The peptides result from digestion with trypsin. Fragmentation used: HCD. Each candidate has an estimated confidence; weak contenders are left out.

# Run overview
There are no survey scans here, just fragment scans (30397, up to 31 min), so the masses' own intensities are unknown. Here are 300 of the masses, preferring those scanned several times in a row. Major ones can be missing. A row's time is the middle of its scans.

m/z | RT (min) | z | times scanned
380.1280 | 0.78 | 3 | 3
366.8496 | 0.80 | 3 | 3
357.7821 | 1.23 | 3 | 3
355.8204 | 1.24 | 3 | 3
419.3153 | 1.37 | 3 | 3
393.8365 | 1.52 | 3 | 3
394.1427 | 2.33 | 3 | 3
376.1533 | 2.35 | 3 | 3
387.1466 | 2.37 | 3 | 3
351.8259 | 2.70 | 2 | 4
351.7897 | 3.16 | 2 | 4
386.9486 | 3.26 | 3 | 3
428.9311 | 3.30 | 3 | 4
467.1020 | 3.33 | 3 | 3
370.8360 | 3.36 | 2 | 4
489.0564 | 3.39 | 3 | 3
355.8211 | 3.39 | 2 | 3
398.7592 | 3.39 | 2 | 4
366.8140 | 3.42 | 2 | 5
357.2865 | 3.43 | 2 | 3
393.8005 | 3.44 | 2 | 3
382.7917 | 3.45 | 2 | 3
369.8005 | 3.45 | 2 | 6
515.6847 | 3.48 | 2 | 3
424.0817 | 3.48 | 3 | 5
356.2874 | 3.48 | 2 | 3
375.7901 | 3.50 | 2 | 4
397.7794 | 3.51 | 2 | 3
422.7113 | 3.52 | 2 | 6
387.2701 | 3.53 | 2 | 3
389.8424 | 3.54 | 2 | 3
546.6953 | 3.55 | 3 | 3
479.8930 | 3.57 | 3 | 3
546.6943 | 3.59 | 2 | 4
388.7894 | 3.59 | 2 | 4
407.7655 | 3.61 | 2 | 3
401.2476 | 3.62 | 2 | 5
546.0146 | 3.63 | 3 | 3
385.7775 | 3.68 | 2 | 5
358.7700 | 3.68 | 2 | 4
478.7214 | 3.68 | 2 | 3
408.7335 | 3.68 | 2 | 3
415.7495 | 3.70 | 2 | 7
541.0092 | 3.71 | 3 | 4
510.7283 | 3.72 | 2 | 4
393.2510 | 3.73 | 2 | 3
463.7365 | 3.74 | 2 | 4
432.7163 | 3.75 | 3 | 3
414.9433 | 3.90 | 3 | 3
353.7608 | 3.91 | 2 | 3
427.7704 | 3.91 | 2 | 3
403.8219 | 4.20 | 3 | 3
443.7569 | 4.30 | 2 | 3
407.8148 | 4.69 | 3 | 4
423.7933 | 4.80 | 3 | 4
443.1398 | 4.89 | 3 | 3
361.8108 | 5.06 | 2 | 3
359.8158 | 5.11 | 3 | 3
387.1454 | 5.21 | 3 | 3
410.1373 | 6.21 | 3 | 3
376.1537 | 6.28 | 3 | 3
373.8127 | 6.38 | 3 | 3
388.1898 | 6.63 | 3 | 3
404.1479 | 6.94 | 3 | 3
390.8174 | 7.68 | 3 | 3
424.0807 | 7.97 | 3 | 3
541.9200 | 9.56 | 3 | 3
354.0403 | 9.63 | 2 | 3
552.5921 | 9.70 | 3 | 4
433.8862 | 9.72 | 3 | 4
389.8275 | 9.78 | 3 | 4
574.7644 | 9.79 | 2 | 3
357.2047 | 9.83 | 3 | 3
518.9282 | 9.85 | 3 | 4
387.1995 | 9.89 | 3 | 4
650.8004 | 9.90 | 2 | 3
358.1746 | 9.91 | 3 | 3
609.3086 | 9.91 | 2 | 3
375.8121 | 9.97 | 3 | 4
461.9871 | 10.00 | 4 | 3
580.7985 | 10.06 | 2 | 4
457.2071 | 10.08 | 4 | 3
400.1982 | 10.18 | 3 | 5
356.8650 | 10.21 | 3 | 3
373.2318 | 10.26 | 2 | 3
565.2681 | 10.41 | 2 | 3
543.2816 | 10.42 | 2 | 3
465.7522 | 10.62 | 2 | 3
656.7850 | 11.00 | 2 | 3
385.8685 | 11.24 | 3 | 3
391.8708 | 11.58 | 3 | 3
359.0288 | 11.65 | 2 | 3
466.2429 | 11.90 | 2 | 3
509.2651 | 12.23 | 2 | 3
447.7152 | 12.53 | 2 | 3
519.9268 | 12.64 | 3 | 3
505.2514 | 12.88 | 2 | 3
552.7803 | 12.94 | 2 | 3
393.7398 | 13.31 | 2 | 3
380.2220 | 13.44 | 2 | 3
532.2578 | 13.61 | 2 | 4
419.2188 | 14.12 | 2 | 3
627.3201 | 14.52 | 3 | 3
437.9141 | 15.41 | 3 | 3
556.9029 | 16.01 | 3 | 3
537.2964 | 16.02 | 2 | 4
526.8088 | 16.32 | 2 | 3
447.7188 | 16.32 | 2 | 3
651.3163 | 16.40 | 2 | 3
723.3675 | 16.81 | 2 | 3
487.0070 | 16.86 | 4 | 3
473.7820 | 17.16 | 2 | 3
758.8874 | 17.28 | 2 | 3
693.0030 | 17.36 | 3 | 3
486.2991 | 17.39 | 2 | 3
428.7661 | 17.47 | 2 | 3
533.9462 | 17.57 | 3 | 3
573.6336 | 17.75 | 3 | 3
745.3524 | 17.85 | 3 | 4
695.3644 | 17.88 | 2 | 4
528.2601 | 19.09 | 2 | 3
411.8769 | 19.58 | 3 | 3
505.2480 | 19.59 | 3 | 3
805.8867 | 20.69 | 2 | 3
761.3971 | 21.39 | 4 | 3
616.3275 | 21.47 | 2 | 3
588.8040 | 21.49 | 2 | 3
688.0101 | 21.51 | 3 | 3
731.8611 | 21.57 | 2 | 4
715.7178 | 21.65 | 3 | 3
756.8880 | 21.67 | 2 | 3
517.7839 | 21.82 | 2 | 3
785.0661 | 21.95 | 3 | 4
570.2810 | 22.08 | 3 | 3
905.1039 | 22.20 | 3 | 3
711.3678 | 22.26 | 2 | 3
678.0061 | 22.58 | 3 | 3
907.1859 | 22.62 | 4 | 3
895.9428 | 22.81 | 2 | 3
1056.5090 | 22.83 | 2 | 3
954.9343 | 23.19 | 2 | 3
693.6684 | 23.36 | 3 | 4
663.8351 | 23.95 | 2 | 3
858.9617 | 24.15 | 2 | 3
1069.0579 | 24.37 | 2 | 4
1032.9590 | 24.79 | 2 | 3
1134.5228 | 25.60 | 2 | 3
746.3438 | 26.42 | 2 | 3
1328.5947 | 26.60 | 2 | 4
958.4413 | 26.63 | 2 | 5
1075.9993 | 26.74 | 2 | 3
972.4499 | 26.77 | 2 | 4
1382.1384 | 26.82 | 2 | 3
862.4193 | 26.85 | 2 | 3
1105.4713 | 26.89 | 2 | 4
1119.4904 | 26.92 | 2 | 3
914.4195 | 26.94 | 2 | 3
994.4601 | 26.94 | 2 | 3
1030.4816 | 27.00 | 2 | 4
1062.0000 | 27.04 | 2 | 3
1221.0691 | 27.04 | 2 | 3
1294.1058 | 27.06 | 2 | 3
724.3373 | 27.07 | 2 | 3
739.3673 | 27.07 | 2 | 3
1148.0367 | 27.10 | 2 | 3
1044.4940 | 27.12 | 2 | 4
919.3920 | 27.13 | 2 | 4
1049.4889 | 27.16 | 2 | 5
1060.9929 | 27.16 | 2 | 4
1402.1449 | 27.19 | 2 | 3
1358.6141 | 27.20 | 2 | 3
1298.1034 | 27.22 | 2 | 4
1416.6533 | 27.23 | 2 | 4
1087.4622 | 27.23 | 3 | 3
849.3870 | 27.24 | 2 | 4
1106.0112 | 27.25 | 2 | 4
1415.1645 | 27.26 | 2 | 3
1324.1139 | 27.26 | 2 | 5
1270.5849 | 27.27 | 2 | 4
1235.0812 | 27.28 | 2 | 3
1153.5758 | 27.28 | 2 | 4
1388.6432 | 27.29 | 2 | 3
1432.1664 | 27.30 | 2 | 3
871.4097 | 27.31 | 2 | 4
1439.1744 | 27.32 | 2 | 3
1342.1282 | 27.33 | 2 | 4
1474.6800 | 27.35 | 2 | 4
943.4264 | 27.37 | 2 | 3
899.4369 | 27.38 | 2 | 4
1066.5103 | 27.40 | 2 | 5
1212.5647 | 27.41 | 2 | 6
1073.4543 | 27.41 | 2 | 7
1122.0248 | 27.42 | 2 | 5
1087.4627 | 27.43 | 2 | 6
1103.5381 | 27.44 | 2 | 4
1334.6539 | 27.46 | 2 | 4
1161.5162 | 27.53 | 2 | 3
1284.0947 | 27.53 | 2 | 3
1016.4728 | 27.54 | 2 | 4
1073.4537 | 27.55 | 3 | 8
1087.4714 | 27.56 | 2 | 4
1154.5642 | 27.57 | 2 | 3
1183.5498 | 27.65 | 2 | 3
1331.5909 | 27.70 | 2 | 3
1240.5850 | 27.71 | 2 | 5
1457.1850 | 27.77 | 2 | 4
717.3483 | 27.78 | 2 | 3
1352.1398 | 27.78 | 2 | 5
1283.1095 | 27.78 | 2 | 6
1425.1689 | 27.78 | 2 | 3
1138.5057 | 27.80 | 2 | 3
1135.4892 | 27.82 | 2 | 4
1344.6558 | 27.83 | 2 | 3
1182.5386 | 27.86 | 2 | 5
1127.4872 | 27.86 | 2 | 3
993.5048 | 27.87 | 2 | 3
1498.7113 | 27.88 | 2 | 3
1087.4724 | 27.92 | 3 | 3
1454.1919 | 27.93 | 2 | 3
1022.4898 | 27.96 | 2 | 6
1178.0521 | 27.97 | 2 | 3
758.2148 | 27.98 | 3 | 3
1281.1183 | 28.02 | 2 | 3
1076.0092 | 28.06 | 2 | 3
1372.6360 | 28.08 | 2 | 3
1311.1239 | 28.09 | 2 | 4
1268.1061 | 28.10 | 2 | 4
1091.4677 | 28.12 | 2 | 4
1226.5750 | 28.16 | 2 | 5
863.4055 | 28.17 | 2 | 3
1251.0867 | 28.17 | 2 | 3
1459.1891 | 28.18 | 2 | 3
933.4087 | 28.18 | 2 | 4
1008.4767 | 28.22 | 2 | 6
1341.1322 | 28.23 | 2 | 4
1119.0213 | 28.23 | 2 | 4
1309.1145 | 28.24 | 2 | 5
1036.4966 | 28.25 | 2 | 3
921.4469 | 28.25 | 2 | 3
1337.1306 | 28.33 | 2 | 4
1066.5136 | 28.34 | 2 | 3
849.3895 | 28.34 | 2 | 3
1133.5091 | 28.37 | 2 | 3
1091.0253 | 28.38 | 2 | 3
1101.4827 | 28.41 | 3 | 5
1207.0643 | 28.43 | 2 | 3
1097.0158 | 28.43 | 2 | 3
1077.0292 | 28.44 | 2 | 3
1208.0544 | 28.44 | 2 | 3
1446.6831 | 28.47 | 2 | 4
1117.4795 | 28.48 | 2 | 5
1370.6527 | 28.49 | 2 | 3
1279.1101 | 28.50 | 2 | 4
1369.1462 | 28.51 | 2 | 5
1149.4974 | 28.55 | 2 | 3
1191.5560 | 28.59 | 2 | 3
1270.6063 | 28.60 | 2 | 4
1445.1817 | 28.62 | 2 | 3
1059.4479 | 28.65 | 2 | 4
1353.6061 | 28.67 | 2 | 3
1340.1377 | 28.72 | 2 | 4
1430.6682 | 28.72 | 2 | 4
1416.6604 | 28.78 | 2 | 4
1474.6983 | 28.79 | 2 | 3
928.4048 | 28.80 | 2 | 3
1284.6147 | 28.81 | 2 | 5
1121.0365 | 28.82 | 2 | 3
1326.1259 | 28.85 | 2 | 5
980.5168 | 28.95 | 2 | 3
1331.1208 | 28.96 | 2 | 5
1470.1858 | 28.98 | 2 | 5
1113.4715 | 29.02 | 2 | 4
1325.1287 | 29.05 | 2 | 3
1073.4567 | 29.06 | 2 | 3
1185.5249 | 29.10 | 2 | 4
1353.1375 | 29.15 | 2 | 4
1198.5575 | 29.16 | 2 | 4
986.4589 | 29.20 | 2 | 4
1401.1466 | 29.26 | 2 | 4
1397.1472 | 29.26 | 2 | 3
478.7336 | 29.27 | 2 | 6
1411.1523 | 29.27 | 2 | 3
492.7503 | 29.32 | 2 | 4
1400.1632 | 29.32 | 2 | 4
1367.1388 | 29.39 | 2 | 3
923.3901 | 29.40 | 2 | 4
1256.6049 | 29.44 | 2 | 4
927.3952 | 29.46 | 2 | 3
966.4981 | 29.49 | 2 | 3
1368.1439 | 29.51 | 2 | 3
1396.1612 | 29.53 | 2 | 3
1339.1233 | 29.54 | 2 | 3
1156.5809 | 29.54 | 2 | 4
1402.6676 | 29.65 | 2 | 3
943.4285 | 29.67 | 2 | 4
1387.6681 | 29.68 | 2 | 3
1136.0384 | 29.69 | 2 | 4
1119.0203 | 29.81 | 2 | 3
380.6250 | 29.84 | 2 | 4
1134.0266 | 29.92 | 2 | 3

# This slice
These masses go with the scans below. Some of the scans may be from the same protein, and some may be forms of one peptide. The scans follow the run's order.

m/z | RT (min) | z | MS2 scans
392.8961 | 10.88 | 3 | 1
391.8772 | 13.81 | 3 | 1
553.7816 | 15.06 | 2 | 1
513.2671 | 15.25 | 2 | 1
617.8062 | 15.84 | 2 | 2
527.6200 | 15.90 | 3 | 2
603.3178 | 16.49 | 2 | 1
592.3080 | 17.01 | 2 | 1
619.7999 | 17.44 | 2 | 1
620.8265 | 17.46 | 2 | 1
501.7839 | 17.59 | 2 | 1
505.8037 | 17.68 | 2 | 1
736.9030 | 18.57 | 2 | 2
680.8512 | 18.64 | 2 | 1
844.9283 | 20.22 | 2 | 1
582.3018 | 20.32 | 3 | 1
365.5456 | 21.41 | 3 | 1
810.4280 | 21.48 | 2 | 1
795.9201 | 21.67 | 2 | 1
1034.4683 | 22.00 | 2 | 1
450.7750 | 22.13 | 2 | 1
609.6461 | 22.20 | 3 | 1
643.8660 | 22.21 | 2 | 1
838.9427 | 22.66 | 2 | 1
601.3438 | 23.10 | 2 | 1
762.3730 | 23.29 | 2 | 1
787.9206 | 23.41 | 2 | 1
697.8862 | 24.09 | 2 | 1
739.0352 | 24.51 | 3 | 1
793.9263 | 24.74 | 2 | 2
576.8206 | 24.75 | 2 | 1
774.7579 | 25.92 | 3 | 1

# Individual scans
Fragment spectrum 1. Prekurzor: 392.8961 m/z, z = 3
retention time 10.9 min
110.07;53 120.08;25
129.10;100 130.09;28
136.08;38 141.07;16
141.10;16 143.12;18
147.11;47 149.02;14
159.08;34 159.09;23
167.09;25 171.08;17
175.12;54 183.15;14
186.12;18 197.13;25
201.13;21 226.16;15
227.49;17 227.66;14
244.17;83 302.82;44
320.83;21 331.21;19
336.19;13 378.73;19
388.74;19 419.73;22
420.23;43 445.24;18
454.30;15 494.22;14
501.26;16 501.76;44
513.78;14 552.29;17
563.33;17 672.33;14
Fragment matches: 129.10 -> y1-H2O | 130.09 -> y1-NH3 | 136.08 -> Y immonium | 147.11 -> y1 | 159.08 -> b1 | 244.17 -> y2 | 563.33 -> y4
Match: (+57.02)-TKVEVYRPK
ID confidence: likely
Other possibilities: TKVE(+57.02)VYRPK, unlikely

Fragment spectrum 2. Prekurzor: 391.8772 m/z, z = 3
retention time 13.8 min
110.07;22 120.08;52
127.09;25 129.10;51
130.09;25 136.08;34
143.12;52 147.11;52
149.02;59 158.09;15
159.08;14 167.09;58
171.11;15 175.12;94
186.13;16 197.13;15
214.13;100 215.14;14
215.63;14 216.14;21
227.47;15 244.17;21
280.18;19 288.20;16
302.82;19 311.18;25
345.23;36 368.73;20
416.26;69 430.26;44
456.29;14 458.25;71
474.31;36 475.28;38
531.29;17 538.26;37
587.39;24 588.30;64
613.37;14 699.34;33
Fragment matches: 120.08 -> F immonium | 143.12 -> internal-GI-CO | 158.09 -> y1-NH3 | 171.11 -> internal-GI | 175.12 -> y1 | 214.13 -> b2 | 288.20 -> y2 | 311.18 -> b3 | 345.23 -> y3 | 416.26 -> y4 | 430.26 -> a4 | 458.25 -> b4 | 531.29 -> y5 | 699.34 -> y7-NH3
Match: RGPFQGDAGIR
ID confidence: confident
Other possibilities: none in contention

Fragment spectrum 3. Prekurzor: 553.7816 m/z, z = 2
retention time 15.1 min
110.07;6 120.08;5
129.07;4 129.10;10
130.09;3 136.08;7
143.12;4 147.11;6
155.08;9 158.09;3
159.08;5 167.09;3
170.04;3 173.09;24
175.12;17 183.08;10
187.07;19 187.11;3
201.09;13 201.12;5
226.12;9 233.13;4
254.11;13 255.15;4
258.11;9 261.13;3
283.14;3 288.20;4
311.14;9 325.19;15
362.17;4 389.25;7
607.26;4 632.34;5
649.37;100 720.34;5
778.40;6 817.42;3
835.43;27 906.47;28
Fragment matches: 129.07 -> internal-AG | 136.08 -> Y immonium | 158.09 -> y1-NH3 | 159.08 -> internal-GE-CO | 173.09 -> a2 | 175.12 -> y1 | 183.08 -> b2-H2O | 187.07 -> internal-GE | 201.09 -> b2 | 233.13 -> internal-PY-CO | 254.11 -> b3-H2O | 258.11 -> internal-AGE | 261.13 -> internal-PY | 288.20 -> y2 | 311.14 -> b4-H2O | 325.19 -> y5++ | 362.17 -> internal-PYT | 389.25 -> y3 | 632.34 -> y5-NH3 | 649.37 -> y5 | 778.40 -> y6 | 817.42 -> y7-H2O | 835.43 -> y7 | 906.47 -> y8
Match: EAAGEPYTIR
ID confidence: probable
Other possibilities: none in contention

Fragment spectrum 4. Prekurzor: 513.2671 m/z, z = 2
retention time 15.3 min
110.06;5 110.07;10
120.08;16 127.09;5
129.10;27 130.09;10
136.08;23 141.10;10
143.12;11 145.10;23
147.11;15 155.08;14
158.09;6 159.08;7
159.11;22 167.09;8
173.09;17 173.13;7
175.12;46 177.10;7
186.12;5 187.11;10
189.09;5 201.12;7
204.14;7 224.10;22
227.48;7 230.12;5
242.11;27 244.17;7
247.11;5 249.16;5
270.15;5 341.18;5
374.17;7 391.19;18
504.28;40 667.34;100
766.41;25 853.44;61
Fragment matches: 136.08 -> Y immonium | 145.10 -> a2 | 155.08 -> b2-H2O | 158.09 -> y1-NH3 | 159.11 -> internal-SV-CO | 173.09 -> b2 | 175.12 -> y1 | 187.11 -> internal-SV | 189.09 -> internal-TS | 242.11 -> b3-H2O | 341.18 -> b4-H2O | 374.17 -> y3-NH3 | 391.19 -> y3 | 504.28 -> y4 | 667.34 -> y5 | 766.41 -> y6 | 853.44 -> y7
Match: ATSVYLTDR
ID confidence: confident
Other possibilities: none in contention

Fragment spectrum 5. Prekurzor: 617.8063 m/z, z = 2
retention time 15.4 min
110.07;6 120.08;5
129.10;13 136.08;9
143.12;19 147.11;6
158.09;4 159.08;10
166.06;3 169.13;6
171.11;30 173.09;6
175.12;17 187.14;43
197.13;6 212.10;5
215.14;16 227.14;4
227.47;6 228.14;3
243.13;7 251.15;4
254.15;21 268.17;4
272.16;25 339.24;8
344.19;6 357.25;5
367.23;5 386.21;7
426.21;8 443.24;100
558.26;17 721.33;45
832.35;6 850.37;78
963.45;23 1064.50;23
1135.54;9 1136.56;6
Fragment matches: nothing assigned
Match: no confident match

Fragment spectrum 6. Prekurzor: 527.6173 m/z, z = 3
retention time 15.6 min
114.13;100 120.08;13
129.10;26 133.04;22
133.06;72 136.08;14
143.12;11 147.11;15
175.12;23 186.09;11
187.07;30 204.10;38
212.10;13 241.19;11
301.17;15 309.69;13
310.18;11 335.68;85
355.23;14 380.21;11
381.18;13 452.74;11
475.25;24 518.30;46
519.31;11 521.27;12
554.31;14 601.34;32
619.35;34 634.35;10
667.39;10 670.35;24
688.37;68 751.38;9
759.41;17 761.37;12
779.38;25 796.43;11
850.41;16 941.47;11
Fragment matches: 175.12 -> y1 | 554.31 -> y4 | 667.39 -> y5 | 796.43 -> y6
Match: KETLNAQEIEHLR
ID confidence: probable
Other possibilities: none in contention

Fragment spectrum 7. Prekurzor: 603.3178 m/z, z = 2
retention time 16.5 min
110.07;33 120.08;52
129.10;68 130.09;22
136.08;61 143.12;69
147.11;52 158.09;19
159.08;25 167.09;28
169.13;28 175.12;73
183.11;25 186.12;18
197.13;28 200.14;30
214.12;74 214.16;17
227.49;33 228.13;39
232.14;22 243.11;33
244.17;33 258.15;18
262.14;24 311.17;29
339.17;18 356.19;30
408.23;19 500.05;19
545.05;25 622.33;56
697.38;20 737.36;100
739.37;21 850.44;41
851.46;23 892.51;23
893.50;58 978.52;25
Fragment matches: 136.08 -> Y immonium | 158.09 -> y1-NH3 | 175.12 -> y1 | 200.14 -> a2 | 228.13 -> b2 | 232.14 -> y2 | 339.17 -> b3-NH3 | 356.19 -> b3 | 622.33 -> y5 | 737.36 -> y6 | 850.44 -> y7 | 978.52 -> y8
Match: LNQLDYQVGR
ID confidence: confident
Other possibilities: none in contention

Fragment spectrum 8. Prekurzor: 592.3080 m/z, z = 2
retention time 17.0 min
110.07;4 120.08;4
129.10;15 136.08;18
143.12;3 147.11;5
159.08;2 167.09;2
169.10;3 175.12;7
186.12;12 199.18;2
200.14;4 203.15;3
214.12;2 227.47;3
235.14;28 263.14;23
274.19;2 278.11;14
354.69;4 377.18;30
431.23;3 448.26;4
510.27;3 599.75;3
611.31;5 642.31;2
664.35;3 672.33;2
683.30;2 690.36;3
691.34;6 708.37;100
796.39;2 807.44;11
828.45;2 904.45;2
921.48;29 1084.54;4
Fragment matches: 136.08 -> Y immonium | 175.12 -> y1 | 186.12 -> internal-NV-CO | 214.12 -> internal-NV | 235.14 -> a2 | 263.14 -> b2 | 278.11 -> internal-YN | 354.69 -> y6++ | 377.18 -> b3 | 510.27 -> y4 | 611.31 -> y5 | 690.36 -> y6-H2O | 691.34 -> y6-NH3 | 708.37 -> y6 | 807.44 -> y7 | 904.45 -> y8-NH3 | 921.48 -> y8 | 1084.54 -> y9
Match: VYNVPTAYTR
ID confidence: confident
Other possibilities: none in contention

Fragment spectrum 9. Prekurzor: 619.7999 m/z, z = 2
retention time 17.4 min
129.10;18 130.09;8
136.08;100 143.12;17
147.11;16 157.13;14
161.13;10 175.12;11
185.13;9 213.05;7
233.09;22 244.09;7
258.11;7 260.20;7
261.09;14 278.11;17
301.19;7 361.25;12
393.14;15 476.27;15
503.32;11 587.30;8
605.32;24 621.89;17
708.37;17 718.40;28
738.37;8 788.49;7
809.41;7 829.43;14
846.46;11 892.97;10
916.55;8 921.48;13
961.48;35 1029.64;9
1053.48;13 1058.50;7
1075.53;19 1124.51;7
Fragment matches: 129.10 -> y1-H2O | 130.09 -> y1-NH3 | 136.08 -> Y immonium | 147.11 -> y1 | 244.09 -> internal-DQ | 260.20 -> y2 | 261.09 -> b2-NH3 | 278.11 -> b2 | 361.25 -> y3 | 393.14 -> b3 | 476.27 -> y4 | 587.30 -> y5-H2O | 605.32 -> y5 | 718.40 -> y6 | 829.43 -> y7-NH3 | 846.46 -> y7 | 961.48 -> y8 | 1058.50 -> y9-NH3 | 1075.53 -> y9
Match: YNDQLEDTLK
ID confidence: confident
Other possibilities: none in contention

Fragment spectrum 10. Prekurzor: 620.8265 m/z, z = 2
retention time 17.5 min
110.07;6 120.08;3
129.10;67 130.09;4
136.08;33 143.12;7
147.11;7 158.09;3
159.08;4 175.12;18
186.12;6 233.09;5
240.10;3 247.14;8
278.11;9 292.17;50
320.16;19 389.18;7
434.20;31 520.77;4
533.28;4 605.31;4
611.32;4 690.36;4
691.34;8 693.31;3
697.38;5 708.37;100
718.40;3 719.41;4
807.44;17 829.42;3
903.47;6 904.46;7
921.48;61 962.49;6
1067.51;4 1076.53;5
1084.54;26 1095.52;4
Compared with scan 8, the neutral mass is about 57.04 Da heavier. Recurring here: that scan's y1, y5, y6, y7, y8 and y9.
Fragment matches: 129.10 -> a1 | 136.08 -> Y immonium | 158.09 -> y1-NH3 | 175.12 -> y1 | 278.11 -> internal-YN | 292.17 -> a2 | 320.16 -> b2 | 434.20 -> b3 | 533.28 -> b4 | 611.32 -> y5 | 690.36 -> y6-H2O | 691.34 -> y6-NH3 | 708.37 -> y6 | 807.44 -> y7 | 903.47 -> y8-H2O | 921.48 -> y8 | 1067.51 -> y9-NH3 | 1084.54 -> y9
Match: (+57.02)-VYNVPTAYTR
ID confidence: likely
Other possibilities: none in contention

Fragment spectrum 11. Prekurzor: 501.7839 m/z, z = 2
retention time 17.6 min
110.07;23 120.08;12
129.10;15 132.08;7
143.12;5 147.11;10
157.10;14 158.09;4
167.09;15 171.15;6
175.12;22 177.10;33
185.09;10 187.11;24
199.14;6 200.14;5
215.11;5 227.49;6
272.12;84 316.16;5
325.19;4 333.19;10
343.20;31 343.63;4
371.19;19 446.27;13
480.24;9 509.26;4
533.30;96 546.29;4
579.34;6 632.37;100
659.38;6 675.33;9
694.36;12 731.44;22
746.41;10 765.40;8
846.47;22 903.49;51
Fragment matches: 129.10 -> a2 | 157.10 -> b2 | 158.09 -> y1-NH3 | 171.15 -> internal-VV-CO | 175.12 -> y1 | 187.11 -> internal-VS | 199.14 -> internal-VV | 272.12 -> b3 | 316.16 -> y3-NH3 | 333.19 -> y3 | 343.20 -> a4 | 371.19 -> b4 | 446.27 -> y4 | 533.30 -> y5 | 632.37 -> y6 | 731.44 -> y7 | 846.47 -> y8 | 903.49 -> y9
Match: VGDVVSITGR
ID confidence: confident
Other possibilities: none in contention

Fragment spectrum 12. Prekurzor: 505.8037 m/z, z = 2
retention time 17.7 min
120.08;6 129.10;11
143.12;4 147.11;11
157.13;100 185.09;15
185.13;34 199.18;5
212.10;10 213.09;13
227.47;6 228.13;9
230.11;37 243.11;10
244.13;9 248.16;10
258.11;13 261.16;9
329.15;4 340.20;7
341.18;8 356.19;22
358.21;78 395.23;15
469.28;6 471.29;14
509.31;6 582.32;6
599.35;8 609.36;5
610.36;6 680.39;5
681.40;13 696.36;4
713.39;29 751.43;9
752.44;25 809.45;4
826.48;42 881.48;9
Fragment matches: 129.10 -> y1-H2O | 147.11 -> y1 | 157.13 -> a2 | 185.13 -> b2 | 212.10 -> internal-PN | 228.13 -> internal-LN | 243.11 -> internal-NQ | 244.13 -> y2-NH3 | 261.16 -> y2 | 341.18 -> y3-NH3 | 356.19 -> internal-LNQ | 358.21 -> y3 | 395.23 -> b4-NH3 | 469.28 -> internal-ILNQ | 471.29 -> y4 | 582.32 -> y5-NH3 | 599.35 -> y5 | 696.36 -> y6-NH3 | 713.39 -> y6 | 809.45 -> y7-NH3 | 826.48 -> y7
Match: AILNQLPNK
ID confidence: confident
Other possibilities: none in contention

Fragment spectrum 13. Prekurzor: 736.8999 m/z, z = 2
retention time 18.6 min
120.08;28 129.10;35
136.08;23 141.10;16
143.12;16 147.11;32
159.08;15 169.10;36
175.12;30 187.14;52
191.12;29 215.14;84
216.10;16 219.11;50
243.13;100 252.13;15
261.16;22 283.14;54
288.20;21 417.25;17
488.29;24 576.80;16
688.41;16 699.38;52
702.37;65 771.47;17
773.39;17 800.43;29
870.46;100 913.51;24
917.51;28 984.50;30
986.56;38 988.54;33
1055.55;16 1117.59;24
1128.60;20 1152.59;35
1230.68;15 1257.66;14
Fragment matches: 129.10 -> y1-H2O | 147.11 -> y1 | 215.14 -> a2 | 243.13 -> b2 | 261.16 -> y2 | 417.25 -> y4 | 488.29 -> y5 | 688.41 -> y7 | 917.51 -> y9 | 988.54 -> y10 | 1117.59 -> y11 | 1230.68 -> y12
Match: IELEATQTVAGVNK
ID confidence: confident
Other possibilities: none in contention

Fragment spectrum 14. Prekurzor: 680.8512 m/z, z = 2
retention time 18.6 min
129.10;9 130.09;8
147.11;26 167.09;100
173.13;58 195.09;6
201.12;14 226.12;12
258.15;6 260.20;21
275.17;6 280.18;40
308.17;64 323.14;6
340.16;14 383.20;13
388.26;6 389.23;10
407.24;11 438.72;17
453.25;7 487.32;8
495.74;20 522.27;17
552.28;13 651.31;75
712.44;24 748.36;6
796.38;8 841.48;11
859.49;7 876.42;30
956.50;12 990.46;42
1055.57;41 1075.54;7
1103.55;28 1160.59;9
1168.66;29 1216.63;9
Fragment matches: 129.10 -> y1-H2O | 130.09 -> y1-NH3 | 147.11 -> y1 | 173.13 -> a2 | 201.12 -> b2 | 258.15 -> y2-NH3 | 275.17 -> y2 | 388.26 -> y3 | 841.48 -> y7-H2O | 859.49 -> y7 | 1160.59 -> y10
Match: SLDDATQEIIQK
ID confidence: probable
Other possibilities: none in contention

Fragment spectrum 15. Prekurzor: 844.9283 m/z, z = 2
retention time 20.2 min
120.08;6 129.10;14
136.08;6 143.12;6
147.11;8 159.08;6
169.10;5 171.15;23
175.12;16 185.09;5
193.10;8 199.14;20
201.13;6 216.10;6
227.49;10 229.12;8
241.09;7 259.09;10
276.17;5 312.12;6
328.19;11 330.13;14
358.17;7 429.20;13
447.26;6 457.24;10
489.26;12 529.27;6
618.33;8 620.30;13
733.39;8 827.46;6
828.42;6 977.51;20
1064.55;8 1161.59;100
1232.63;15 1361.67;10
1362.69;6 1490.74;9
Fragment matches: 120.08 -> F immonium | 169.10 -> internal-AP | 171.15 -> a2 | 175.12 -> y1 | 185.09 -> internal-PS | 199.14 -> b2 | 259.09 -> internal-EE | 276.17 -> y2 | 328.19 -> b3 | 330.13 -> internal-EEA | 429.20 -> internal-VEEA | 489.26 -> y8++ | 620.30 -> y5 | 733.39 -> y6 | 977.51 -> y8 | 1064.55 -> y9 | 1161.59 -> y10 | 1232.63 -> y11 | 1361.67 -> y12
Match: VVEEAPSPFISQETR
ID confidence: confident
Other possibilities: none in contention

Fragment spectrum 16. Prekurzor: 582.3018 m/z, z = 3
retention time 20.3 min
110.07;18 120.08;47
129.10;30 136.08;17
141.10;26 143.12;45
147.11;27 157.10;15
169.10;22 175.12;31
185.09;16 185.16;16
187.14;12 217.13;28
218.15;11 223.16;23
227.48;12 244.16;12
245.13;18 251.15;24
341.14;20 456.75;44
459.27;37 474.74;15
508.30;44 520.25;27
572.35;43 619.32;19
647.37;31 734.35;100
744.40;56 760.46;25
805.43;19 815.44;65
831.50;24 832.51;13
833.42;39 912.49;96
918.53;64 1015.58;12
Fragment matches: 110.07 -> H immonium | 129.10 -> internal-GV-CO | 141.10 -> internal-PA-CO | 157.10 -> internal-GV | 169.10 -> internal-PA | 175.12 -> y1 | 223.16 -> a2 | 251.15 -> b2 | 341.14 -> internal-PAGD | 456.75 -> y10++ | 459.27 -> y5 | 520.25 -> b5 | 572.35 -> y6 | 619.32 -> b6 | 734.35 -> b7 | 744.40 -> y8 | 805.43 -> a8 | 815.44 -> y9 | 833.42 -> b8 | 912.49 -> y10
Match: HIGPDVDVPAGDIGVGAR
ID confidence: confident
Other possibilities: none in contention

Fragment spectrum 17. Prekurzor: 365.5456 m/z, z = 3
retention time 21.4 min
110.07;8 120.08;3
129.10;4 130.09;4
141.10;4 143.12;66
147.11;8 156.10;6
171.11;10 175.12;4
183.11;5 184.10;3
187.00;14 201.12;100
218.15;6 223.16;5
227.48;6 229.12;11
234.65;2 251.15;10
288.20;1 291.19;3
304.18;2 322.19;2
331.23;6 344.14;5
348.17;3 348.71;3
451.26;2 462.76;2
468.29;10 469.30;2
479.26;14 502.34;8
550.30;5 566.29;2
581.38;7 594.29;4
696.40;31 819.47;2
Fragment matches: 110.07 -> H immonium | 129.10 -> y1-H2O | 130.09 -> y1-NH3 | 143.12 -> a2 | 147.11 -> y1 | 171.11 -> b2 | 201.12 -> y2-NH3 | 218.15 -> y2 | 223.16 -> internal-LH-CO | 229.12 -> internal-LD | 251.15 -> internal-LH | 291.19 -> y5++ | 322.19 -> internal-HIA | 331.23 -> y3 | 344.14 -> internal-DID | 348.71 -> y6++ | 451.26 -> y4-NH3 | 462.76 -> y8++ | 468.29 -> y4 | 479.26 -> internal-IDLH | 581.38 -> y5 | 696.40 -> y6
Match: GLDIDLHIAK
ID confidence: confident
Other possibilities: none in contention

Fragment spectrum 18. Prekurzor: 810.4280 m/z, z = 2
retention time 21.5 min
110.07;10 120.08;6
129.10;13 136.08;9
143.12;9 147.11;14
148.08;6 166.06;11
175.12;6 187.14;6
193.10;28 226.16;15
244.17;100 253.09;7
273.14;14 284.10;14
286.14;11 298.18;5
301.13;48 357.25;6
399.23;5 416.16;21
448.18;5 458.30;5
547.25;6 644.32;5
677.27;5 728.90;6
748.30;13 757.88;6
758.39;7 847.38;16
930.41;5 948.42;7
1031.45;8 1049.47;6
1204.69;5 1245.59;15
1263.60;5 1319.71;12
Fragment matches: 110.07 -> H immonium | 120.08 -> F immonium | 129.10 -> y1-H2O | 136.08 -> Y immonium | 147.11 -> y1 | 226.16 -> y2-H2O | 244.17 -> y2 | 253.09 -> internal-HD | 273.14 -> a2 | 301.13 -> b2 | 357.25 -> y3 | 416.16 -> b3 | 448.18 -> internal-DFNA | 458.30 -> y4 | 677.27 -> b5 | 728.90 -> y13++ | 748.30 -> b6 | 847.38 -> b7 | 930.41 -> b8-H2O | 948.42 -> b8 | 1031.45 -> b9-H2O | 1049.47 -> b9 | 1204.69 -> y11 | 1245.59 -> b11-H2O | 1263.60 -> b11 | 1319.71 -> y12
Match: YHDFNAVTTITIPK
ID confidence: confident
Other possibilities: none in contention

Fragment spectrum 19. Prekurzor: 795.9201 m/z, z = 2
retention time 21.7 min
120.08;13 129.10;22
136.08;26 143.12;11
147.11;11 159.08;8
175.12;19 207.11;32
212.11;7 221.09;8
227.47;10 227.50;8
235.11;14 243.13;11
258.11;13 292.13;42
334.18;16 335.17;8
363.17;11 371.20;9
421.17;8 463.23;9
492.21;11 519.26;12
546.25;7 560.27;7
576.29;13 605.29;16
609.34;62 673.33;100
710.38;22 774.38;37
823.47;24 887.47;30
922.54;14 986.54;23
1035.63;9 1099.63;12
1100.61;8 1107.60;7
Fragment matches: 129.10 -> y1-H2O | 136.08 -> Y immonium | 147.11 -> y1 | 207.11 -> a2 | 221.09 -> internal-YG | 235.11 -> b2 | 243.13 -> internal-EL | 258.11 -> internal-GAE | 292.13 -> b3 | 335.17 -> a4 | 363.17 -> b4 | 371.20 -> internal-GAEL | 421.17 -> internal-YGAE | 492.21 -> b5 | 519.26 -> y5 | 576.29 -> y6 | 605.29 -> b6 | 609.34 -> y7-CH4SO | 673.33 -> y7 | 710.38 -> y8-CH4SO | 774.38 -> y8 | 823.47 -> y9-CH4SO | 887.47 -> y9 | 922.54 -> y10-CH4SO | 986.54 -> y10 | 1099.63 -> y11
Match: AYGAELVLTPGPAGM(+15.99)K
ID confidence: probable
Other possibilities: none in contention

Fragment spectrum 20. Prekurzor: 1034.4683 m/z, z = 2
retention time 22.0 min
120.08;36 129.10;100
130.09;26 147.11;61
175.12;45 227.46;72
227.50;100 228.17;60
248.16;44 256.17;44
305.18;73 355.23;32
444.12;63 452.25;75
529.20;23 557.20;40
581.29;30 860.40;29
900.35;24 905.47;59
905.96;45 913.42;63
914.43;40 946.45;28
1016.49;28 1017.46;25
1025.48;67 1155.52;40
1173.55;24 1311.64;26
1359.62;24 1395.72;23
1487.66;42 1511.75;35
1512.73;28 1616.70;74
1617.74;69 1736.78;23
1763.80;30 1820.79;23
Fragment matches: 120.08 -> F immonium | 129.10 -> y1-H2O | 130.09 -> y1-NH3 | 147.11 -> y1 | 248.16 -> y2 | 305.18 -> y3 | 444.12 -> b4 | 452.25 -> y4 | 557.20 -> b5 | 581.29 -> y5 | 905.47 -> y16++ | 913.42 -> b8 | 1025.48 -> prec-H2O++ | 1155.52 -> y10 | 1173.55 -> b10 | 1311.64 -> y11 | 1487.66 -> b13 | 1511.75 -> y13 | 1616.70 -> b14 | 1763.80 -> b15 | 1820.79 -> b16
Match: C(+39.99)DANISIRPYGQEEFGTK
ID confidence: likely
Other possibilities: none in contention

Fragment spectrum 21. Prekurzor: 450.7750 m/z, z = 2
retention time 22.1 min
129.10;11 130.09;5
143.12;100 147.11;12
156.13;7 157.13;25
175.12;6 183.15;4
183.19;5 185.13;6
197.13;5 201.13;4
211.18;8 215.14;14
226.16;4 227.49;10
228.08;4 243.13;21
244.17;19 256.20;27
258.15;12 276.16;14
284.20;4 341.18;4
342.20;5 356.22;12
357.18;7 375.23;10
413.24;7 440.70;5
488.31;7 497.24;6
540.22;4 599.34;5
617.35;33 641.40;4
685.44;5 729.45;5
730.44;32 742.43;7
Fragment matches: 129.10 -> y1-H2O | 130.09 -> y1-NH3 | 143.12 -> a1 | 147.11 -> y1 | 215.14 -> internal-LE-CO | 243.13 -> internal-LE | 256.20 -> a2 | 258.15 -> y2-H2O | 276.16 -> y2 | 284.20 -> b2 | 356.22 -> internal-LEL | 375.23 -> y3 | 413.24 -> b3 | 488.31 -> y4 | 599.34 -> y5-H2O | 617.35 -> y5 | 730.44 -> y6
Match: (+57.02)-ILELVEK
ID confidence: probable
Other possibilities: none in contention

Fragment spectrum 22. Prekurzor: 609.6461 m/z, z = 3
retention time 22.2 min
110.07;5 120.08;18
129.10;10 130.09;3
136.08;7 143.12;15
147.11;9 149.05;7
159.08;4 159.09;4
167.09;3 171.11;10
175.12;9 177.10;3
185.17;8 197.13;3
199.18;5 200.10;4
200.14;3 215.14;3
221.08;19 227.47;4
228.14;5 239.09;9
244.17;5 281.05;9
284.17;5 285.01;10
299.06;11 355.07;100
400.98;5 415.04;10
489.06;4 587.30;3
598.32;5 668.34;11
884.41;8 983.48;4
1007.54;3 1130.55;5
Fragment matches: 110.07 -> H immonium | 120.08 -> F immonium | 129.10 -> y1-H2O | 130.09 -> y1-NH3 | 143.12 -> a2 | 147.11 -> y1 | 171.11 -> b2 | 200.10 -> y3++ | 200.14 -> a3 | 228.14 -> b3 | 284.17 -> y2 | 598.32 -> b7 | 668.34 -> y6 | 884.41 -> y8 | 983.48 -> y9 | 1130.55 -> y10
Match: VAGAALDVFVSEPATDHK
ID confidence: confident
Other possibilities: none in contention

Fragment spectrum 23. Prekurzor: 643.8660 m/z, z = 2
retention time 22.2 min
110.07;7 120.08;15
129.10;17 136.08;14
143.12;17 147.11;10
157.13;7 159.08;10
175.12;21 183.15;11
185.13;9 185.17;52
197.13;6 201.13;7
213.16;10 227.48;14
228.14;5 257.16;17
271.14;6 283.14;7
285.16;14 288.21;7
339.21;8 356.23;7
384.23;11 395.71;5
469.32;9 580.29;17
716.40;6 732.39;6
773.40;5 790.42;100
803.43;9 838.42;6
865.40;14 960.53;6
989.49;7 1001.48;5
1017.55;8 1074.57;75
Fragment matches: 136.08 -> Y immonium | 175.12 -> y1 | 185.17 -> a2 | 213.16 -> b2 | 228.14 -> internal-IGG | 285.16 -> internal-IGGG | 339.21 -> internal-PIGA | 356.23 -> a5 | 384.23 -> b5 | 395.71 -> y8++ | 580.29 -> y6 | 773.40 -> y8-NH3 | 790.42 -> y8 | 960.53 -> y10 | 1017.55 -> y11 | 1074.57 -> y12
Match: VIGGGLPIGAYGGR
ID confidence: confident
Other possibilities: none in contention

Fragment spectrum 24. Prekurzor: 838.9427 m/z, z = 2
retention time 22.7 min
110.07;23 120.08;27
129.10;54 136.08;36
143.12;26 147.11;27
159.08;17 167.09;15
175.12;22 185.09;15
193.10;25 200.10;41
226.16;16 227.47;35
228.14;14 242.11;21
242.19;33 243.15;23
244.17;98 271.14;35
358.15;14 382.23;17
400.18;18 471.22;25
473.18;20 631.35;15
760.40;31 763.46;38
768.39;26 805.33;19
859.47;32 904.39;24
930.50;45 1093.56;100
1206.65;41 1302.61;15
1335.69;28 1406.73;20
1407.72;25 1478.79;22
Fragment matches: 110.07 -> H immonium | 120.08 -> F immonium | 129.10 -> y1-H2O | 136.08 -> Y immonium | 147.11 -> y1 | 244.17 -> y2 | 358.15 -> b2 | 473.18 -> b3 | 805.33 -> b6 | 904.39 -> b7 | 1302.61 -> b11-H2O
Match: YH(+57.02)DFNAVTTITIPK
ID confidence: unlikely
Other possibilities: (+57.02)-YHDFNAVTTITIPK, unlikely

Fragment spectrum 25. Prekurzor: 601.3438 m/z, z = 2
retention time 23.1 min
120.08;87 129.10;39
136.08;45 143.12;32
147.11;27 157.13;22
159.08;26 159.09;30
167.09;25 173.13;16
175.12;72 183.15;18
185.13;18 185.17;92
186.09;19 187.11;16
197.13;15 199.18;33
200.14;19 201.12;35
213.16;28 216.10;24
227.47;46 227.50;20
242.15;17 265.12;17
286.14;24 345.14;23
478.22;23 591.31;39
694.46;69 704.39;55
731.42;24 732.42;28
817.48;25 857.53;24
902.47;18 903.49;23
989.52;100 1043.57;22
Fragment matches: 175.12 -> y1 | 185.17 -> a2 | 213.16 -> b2 | 286.14 -> internal-LGD | 478.22 -> y4 | 591.31 -> y5 | 704.39 -> y6 | 817.48 -> y7 | 989.52 -> y9
Match: VLGDIIISTDR
ID confidence: confident
Other possibilities: none in contention

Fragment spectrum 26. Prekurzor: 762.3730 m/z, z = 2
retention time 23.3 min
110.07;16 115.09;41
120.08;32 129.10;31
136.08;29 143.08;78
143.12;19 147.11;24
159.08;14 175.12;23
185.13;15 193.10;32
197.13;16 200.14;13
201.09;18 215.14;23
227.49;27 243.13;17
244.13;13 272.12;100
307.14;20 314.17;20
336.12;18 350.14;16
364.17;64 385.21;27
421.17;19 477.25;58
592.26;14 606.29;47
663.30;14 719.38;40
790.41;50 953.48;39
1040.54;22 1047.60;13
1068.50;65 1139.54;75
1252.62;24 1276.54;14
Fragment matches: 115.09 -> a2 | 129.10 -> y1-H2O | 136.08 -> Y immonium | 143.08 -> b2 | 147.11 -> y1 | 185.13 -> internal-LA | 201.09 -> internal-AE | 215.14 -> internal-EL-CO | 243.13 -> internal-EL | 244.13 -> a3 | 272.12 -> b3 | 307.14 -> y2 | 314.17 -> internal-AEL | 350.14 -> internal-ADY | 364.17 -> y3 | 385.21 -> b4 | 421.17 -> internal-ADYA | 477.25 -> y4 | 606.29 -> y5 | 719.38 -> y6 | 790.41 -> y7 | 953.48 -> y8 | 1068.50 -> y9 | 1139.54 -> y10 | 1252.62 -> y11
Match: AAELADYAIEIGC(+57.02)K
ID confidence: confident
Other possibilities: none in contention

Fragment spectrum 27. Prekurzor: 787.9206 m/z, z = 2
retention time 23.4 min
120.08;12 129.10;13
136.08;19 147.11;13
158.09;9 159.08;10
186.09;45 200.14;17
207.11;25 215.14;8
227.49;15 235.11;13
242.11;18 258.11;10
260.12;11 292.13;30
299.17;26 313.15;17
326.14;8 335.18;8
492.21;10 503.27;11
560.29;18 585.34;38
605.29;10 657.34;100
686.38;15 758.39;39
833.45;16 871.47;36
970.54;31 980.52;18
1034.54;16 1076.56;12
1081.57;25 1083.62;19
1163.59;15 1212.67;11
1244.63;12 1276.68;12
Against scan 19, this peptide measures about 16.00 Da lighter. Recurring here: that scan's b2, b3, b5, b6 and y1. Moved by the same mass: scan 19's y5 to 503.27, y6 to 560.29, y7 to 657.34, y8 to 758.39, y9 to 871.47.
Fragment matches: 129.10 -> y1-H2O | 136.08 -> Y immonium | 147.11 -> y1 | 207.11 -> a2 | 215.14 -> internal-LT | 235.11 -> b2 | 258.11 -> internal-GAE | 292.13 -> b3 | 335.18 -> y3 | 492.21 -> b5 | 503.27 -> y5 | 560.29 -> y6 | 605.29 -> b6 | 657.34 -> y7 | 758.39 -> y8 | 871.47 -> y9 | 970.54 -> y10 | 1083.62 -> y11 | 1212.67 -> y12
Match: AYGAELVLTPGPAGMK
ID confidence: confident
Other possibilities: none in contention

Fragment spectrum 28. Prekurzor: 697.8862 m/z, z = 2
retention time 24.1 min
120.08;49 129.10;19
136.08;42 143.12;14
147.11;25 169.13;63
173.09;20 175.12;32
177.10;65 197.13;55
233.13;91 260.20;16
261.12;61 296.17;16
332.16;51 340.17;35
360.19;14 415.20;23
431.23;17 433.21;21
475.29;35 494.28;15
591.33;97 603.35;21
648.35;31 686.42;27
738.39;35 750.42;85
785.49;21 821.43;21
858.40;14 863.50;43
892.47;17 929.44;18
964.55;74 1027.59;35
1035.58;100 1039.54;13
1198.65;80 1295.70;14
Fragment matches: 120.08 -> F immonium | 129.10 -> y1-H2O | 136.08 -> Y immonium | 147.11 -> y1 | 169.13 -> a2 | 173.09 -> internal-AT | 197.13 -> b2 | 233.13 -> internal-PY-CO | 260.20 -> y2 | 261.12 -> internal-PY | 332.16 -> internal-PYA | 360.19 -> b3 | 431.23 -> b4 | 433.21 -> internal-PYAT | 475.29 -> y4 | 603.35 -> y5 | 648.35 -> y11++ | 750.42 -> y6 | 863.50 -> y7 | 964.55 -> y8 | 1035.58 -> y9 | 1198.65 -> y10 | 1295.70 -> y11
Match: VPYATIFQSQLK
ID confidence: confident
Other possibilities: none in contention

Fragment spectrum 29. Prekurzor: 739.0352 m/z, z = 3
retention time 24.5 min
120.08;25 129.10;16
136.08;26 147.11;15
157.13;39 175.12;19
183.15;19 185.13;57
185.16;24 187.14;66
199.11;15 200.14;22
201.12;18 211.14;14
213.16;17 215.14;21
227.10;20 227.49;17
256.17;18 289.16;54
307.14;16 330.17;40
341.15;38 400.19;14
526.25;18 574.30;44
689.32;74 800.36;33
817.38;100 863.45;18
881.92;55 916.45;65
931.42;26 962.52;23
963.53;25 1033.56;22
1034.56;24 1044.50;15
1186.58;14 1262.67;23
Fragment matches: 136.08 -> Y immonium | 157.13 -> a2 | 175.12 -> y1 | 183.15 -> internal-PL-CO | 185.13 -> b2 | 185.16 -> internal-IV-CO | 211.14 -> internal-PL | 213.16 -> internal-IV | 256.17 -> b3 | 289.16 -> y2 | 400.19 -> y7-H2O++ | 574.30 -> y5 | 689.32 -> y6 | 800.36 -> y7-NH3 | 817.38 -> y7 | 916.45 -> y8 | 1186.58 -> b11
Match: ALAPLGEEYQNIVQN(+0.98)GLDNR
ID confidence: probable
Other possibilities: none in contention

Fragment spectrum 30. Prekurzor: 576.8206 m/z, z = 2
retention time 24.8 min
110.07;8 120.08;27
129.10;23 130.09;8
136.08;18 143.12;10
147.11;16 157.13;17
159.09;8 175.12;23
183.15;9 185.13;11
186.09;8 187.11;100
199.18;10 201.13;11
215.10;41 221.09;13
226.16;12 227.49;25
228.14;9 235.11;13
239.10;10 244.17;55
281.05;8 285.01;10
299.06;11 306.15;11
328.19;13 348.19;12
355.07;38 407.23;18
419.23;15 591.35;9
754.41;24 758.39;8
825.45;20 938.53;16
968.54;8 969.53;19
Fragment matches: 129.10 -> y1-H2O | 130.09 -> y1-NH3 | 136.08 -> Y immonium | 147.11 -> y1 | 157.13 -> internal-LA-CO | 185.13 -> internal-LA | 187.11 -> a2 | 215.10 -> b2 | 244.17 -> y2 | 306.15 -> internal-AYA | 328.19 -> b3 | 348.19 -> internal-LAY | 407.23 -> y3 | 419.23 -> internal-LAYA | 591.35 -> y5 | 754.41 -> y6 | 825.45 -> y7 | 938.53 -> y8
Match: DVLAYALYPK
ID confidence: confident
Other possibilities: none in contention

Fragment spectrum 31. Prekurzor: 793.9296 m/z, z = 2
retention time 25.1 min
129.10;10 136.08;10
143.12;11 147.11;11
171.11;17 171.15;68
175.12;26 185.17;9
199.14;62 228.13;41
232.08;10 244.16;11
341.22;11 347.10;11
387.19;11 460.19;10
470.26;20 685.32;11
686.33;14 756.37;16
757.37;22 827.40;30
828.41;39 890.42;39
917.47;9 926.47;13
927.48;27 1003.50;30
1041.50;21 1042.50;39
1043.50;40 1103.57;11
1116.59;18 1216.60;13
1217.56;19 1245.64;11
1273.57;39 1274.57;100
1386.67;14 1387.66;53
Fragment matches: 175.12 -> y1 | 228.13 -> b2 | 341.22 -> b3 | 470.26 -> b4 | 890.42 -> y8 | 1003.50 -> y9 | 1116.59 -> y10 | 1245.64 -> y11
Match: INLEIIGAETELDR as its M+1 isotope
ID confidence: probable
Other possibilities: none in contention

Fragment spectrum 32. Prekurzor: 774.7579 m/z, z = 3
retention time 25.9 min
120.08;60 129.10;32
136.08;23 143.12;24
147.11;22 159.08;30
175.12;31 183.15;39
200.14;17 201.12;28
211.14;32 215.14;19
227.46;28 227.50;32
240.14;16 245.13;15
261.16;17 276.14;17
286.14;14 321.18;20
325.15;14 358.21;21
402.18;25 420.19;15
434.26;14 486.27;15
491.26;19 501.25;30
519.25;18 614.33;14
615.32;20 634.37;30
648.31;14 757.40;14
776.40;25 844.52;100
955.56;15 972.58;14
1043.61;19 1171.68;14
Fragment matches: 120.08 -> F immonium | 129.10 -> y1-H2O | 147.11 -> y1 | 159.08 -> internal-GT | 183.15 -> internal-PI-CO | 201.12 -> internal-LS | 211.14 -> internal-PI | 245.13 -> internal-FP | 261.16 -> internal-IF | 276.14 -> internal-FQ | 321.18 -> y3 | 358.21 -> internal-FPI | 402.18 -> b5-H2O | 420.19 -> b5 | 434.26 -> y4 | 486.27 -> internal-PIFQ | 491.26 -> a6 | 501.25 -> b6-H2O | 519.25 -> b6 | 634.37 -> y6 | 648.31 -> b7-H2O | 844.52 -> y8 | 955.56 -> y9-NH3 | 972.58 -> y9 | 1043.61 -> y10 | 1171.68 -> y11
Match: GGGTFVFPIFQQAQPLSLLSSK
ID confidence: probable
Other possibilities: none in contention

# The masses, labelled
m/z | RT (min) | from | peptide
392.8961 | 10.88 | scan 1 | (+57.02)-TKVEVYRPK (uncertain)
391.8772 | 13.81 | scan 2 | RGPFQGDAGIR
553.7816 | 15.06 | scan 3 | EAAGEPYTIR
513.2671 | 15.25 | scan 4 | ATSVYLTDR
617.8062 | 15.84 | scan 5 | unknown
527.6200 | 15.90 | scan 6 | KETLNAQEIEHLR
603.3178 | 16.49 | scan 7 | LNQLDYQVGR
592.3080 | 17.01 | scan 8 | VYNVPTAYTR
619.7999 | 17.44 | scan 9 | YNDQLEDTLK
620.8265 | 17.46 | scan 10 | (+57.02)-VYNVPTAYTR (uncertain)
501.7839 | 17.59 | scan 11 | VGDVVSITGR
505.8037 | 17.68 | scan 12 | AILNQLPNK
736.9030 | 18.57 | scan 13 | IELEATQTVAGVNK
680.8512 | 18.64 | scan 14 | SLDDATQEIIQK
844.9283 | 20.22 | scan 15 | VVEEAPSPFISQETR
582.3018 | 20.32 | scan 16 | HIGPDVDVPAGDIGVGAR
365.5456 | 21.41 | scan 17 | GLDIDLHIAK
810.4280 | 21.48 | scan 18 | YHDFNAVTTITIPK
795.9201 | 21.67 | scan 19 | AYGAELVLTPGPAGM(+15.99)K
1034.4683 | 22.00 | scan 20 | C(+39.99)DANISIRPYGQEEFGTK (uncertain)
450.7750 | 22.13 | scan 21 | (+57.02)-ILELVEK
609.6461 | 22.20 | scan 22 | VAGAALDVFVSEPATDHK
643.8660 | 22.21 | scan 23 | VIGGGLPIGAYGGR
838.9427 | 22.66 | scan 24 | YH(+57.02)DFNAVTTITIPK (only a guess)
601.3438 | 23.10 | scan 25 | VLGDIIISTDR
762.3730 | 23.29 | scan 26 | AAELADYAIEIGC(+57.02)K
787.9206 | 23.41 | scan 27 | AYGAELVLTPGPAGMK
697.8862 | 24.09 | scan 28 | VPYATIFQSQLK
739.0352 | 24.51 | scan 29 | ALAPLGEEYQNIVQN(+0.98)GLDNR
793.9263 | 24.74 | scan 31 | INLEIIGAETELDR as its M+1 isotope
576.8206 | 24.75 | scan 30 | DVLAYALYPK
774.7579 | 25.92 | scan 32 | GGGTFVFPIFQQAQPLSLLSSK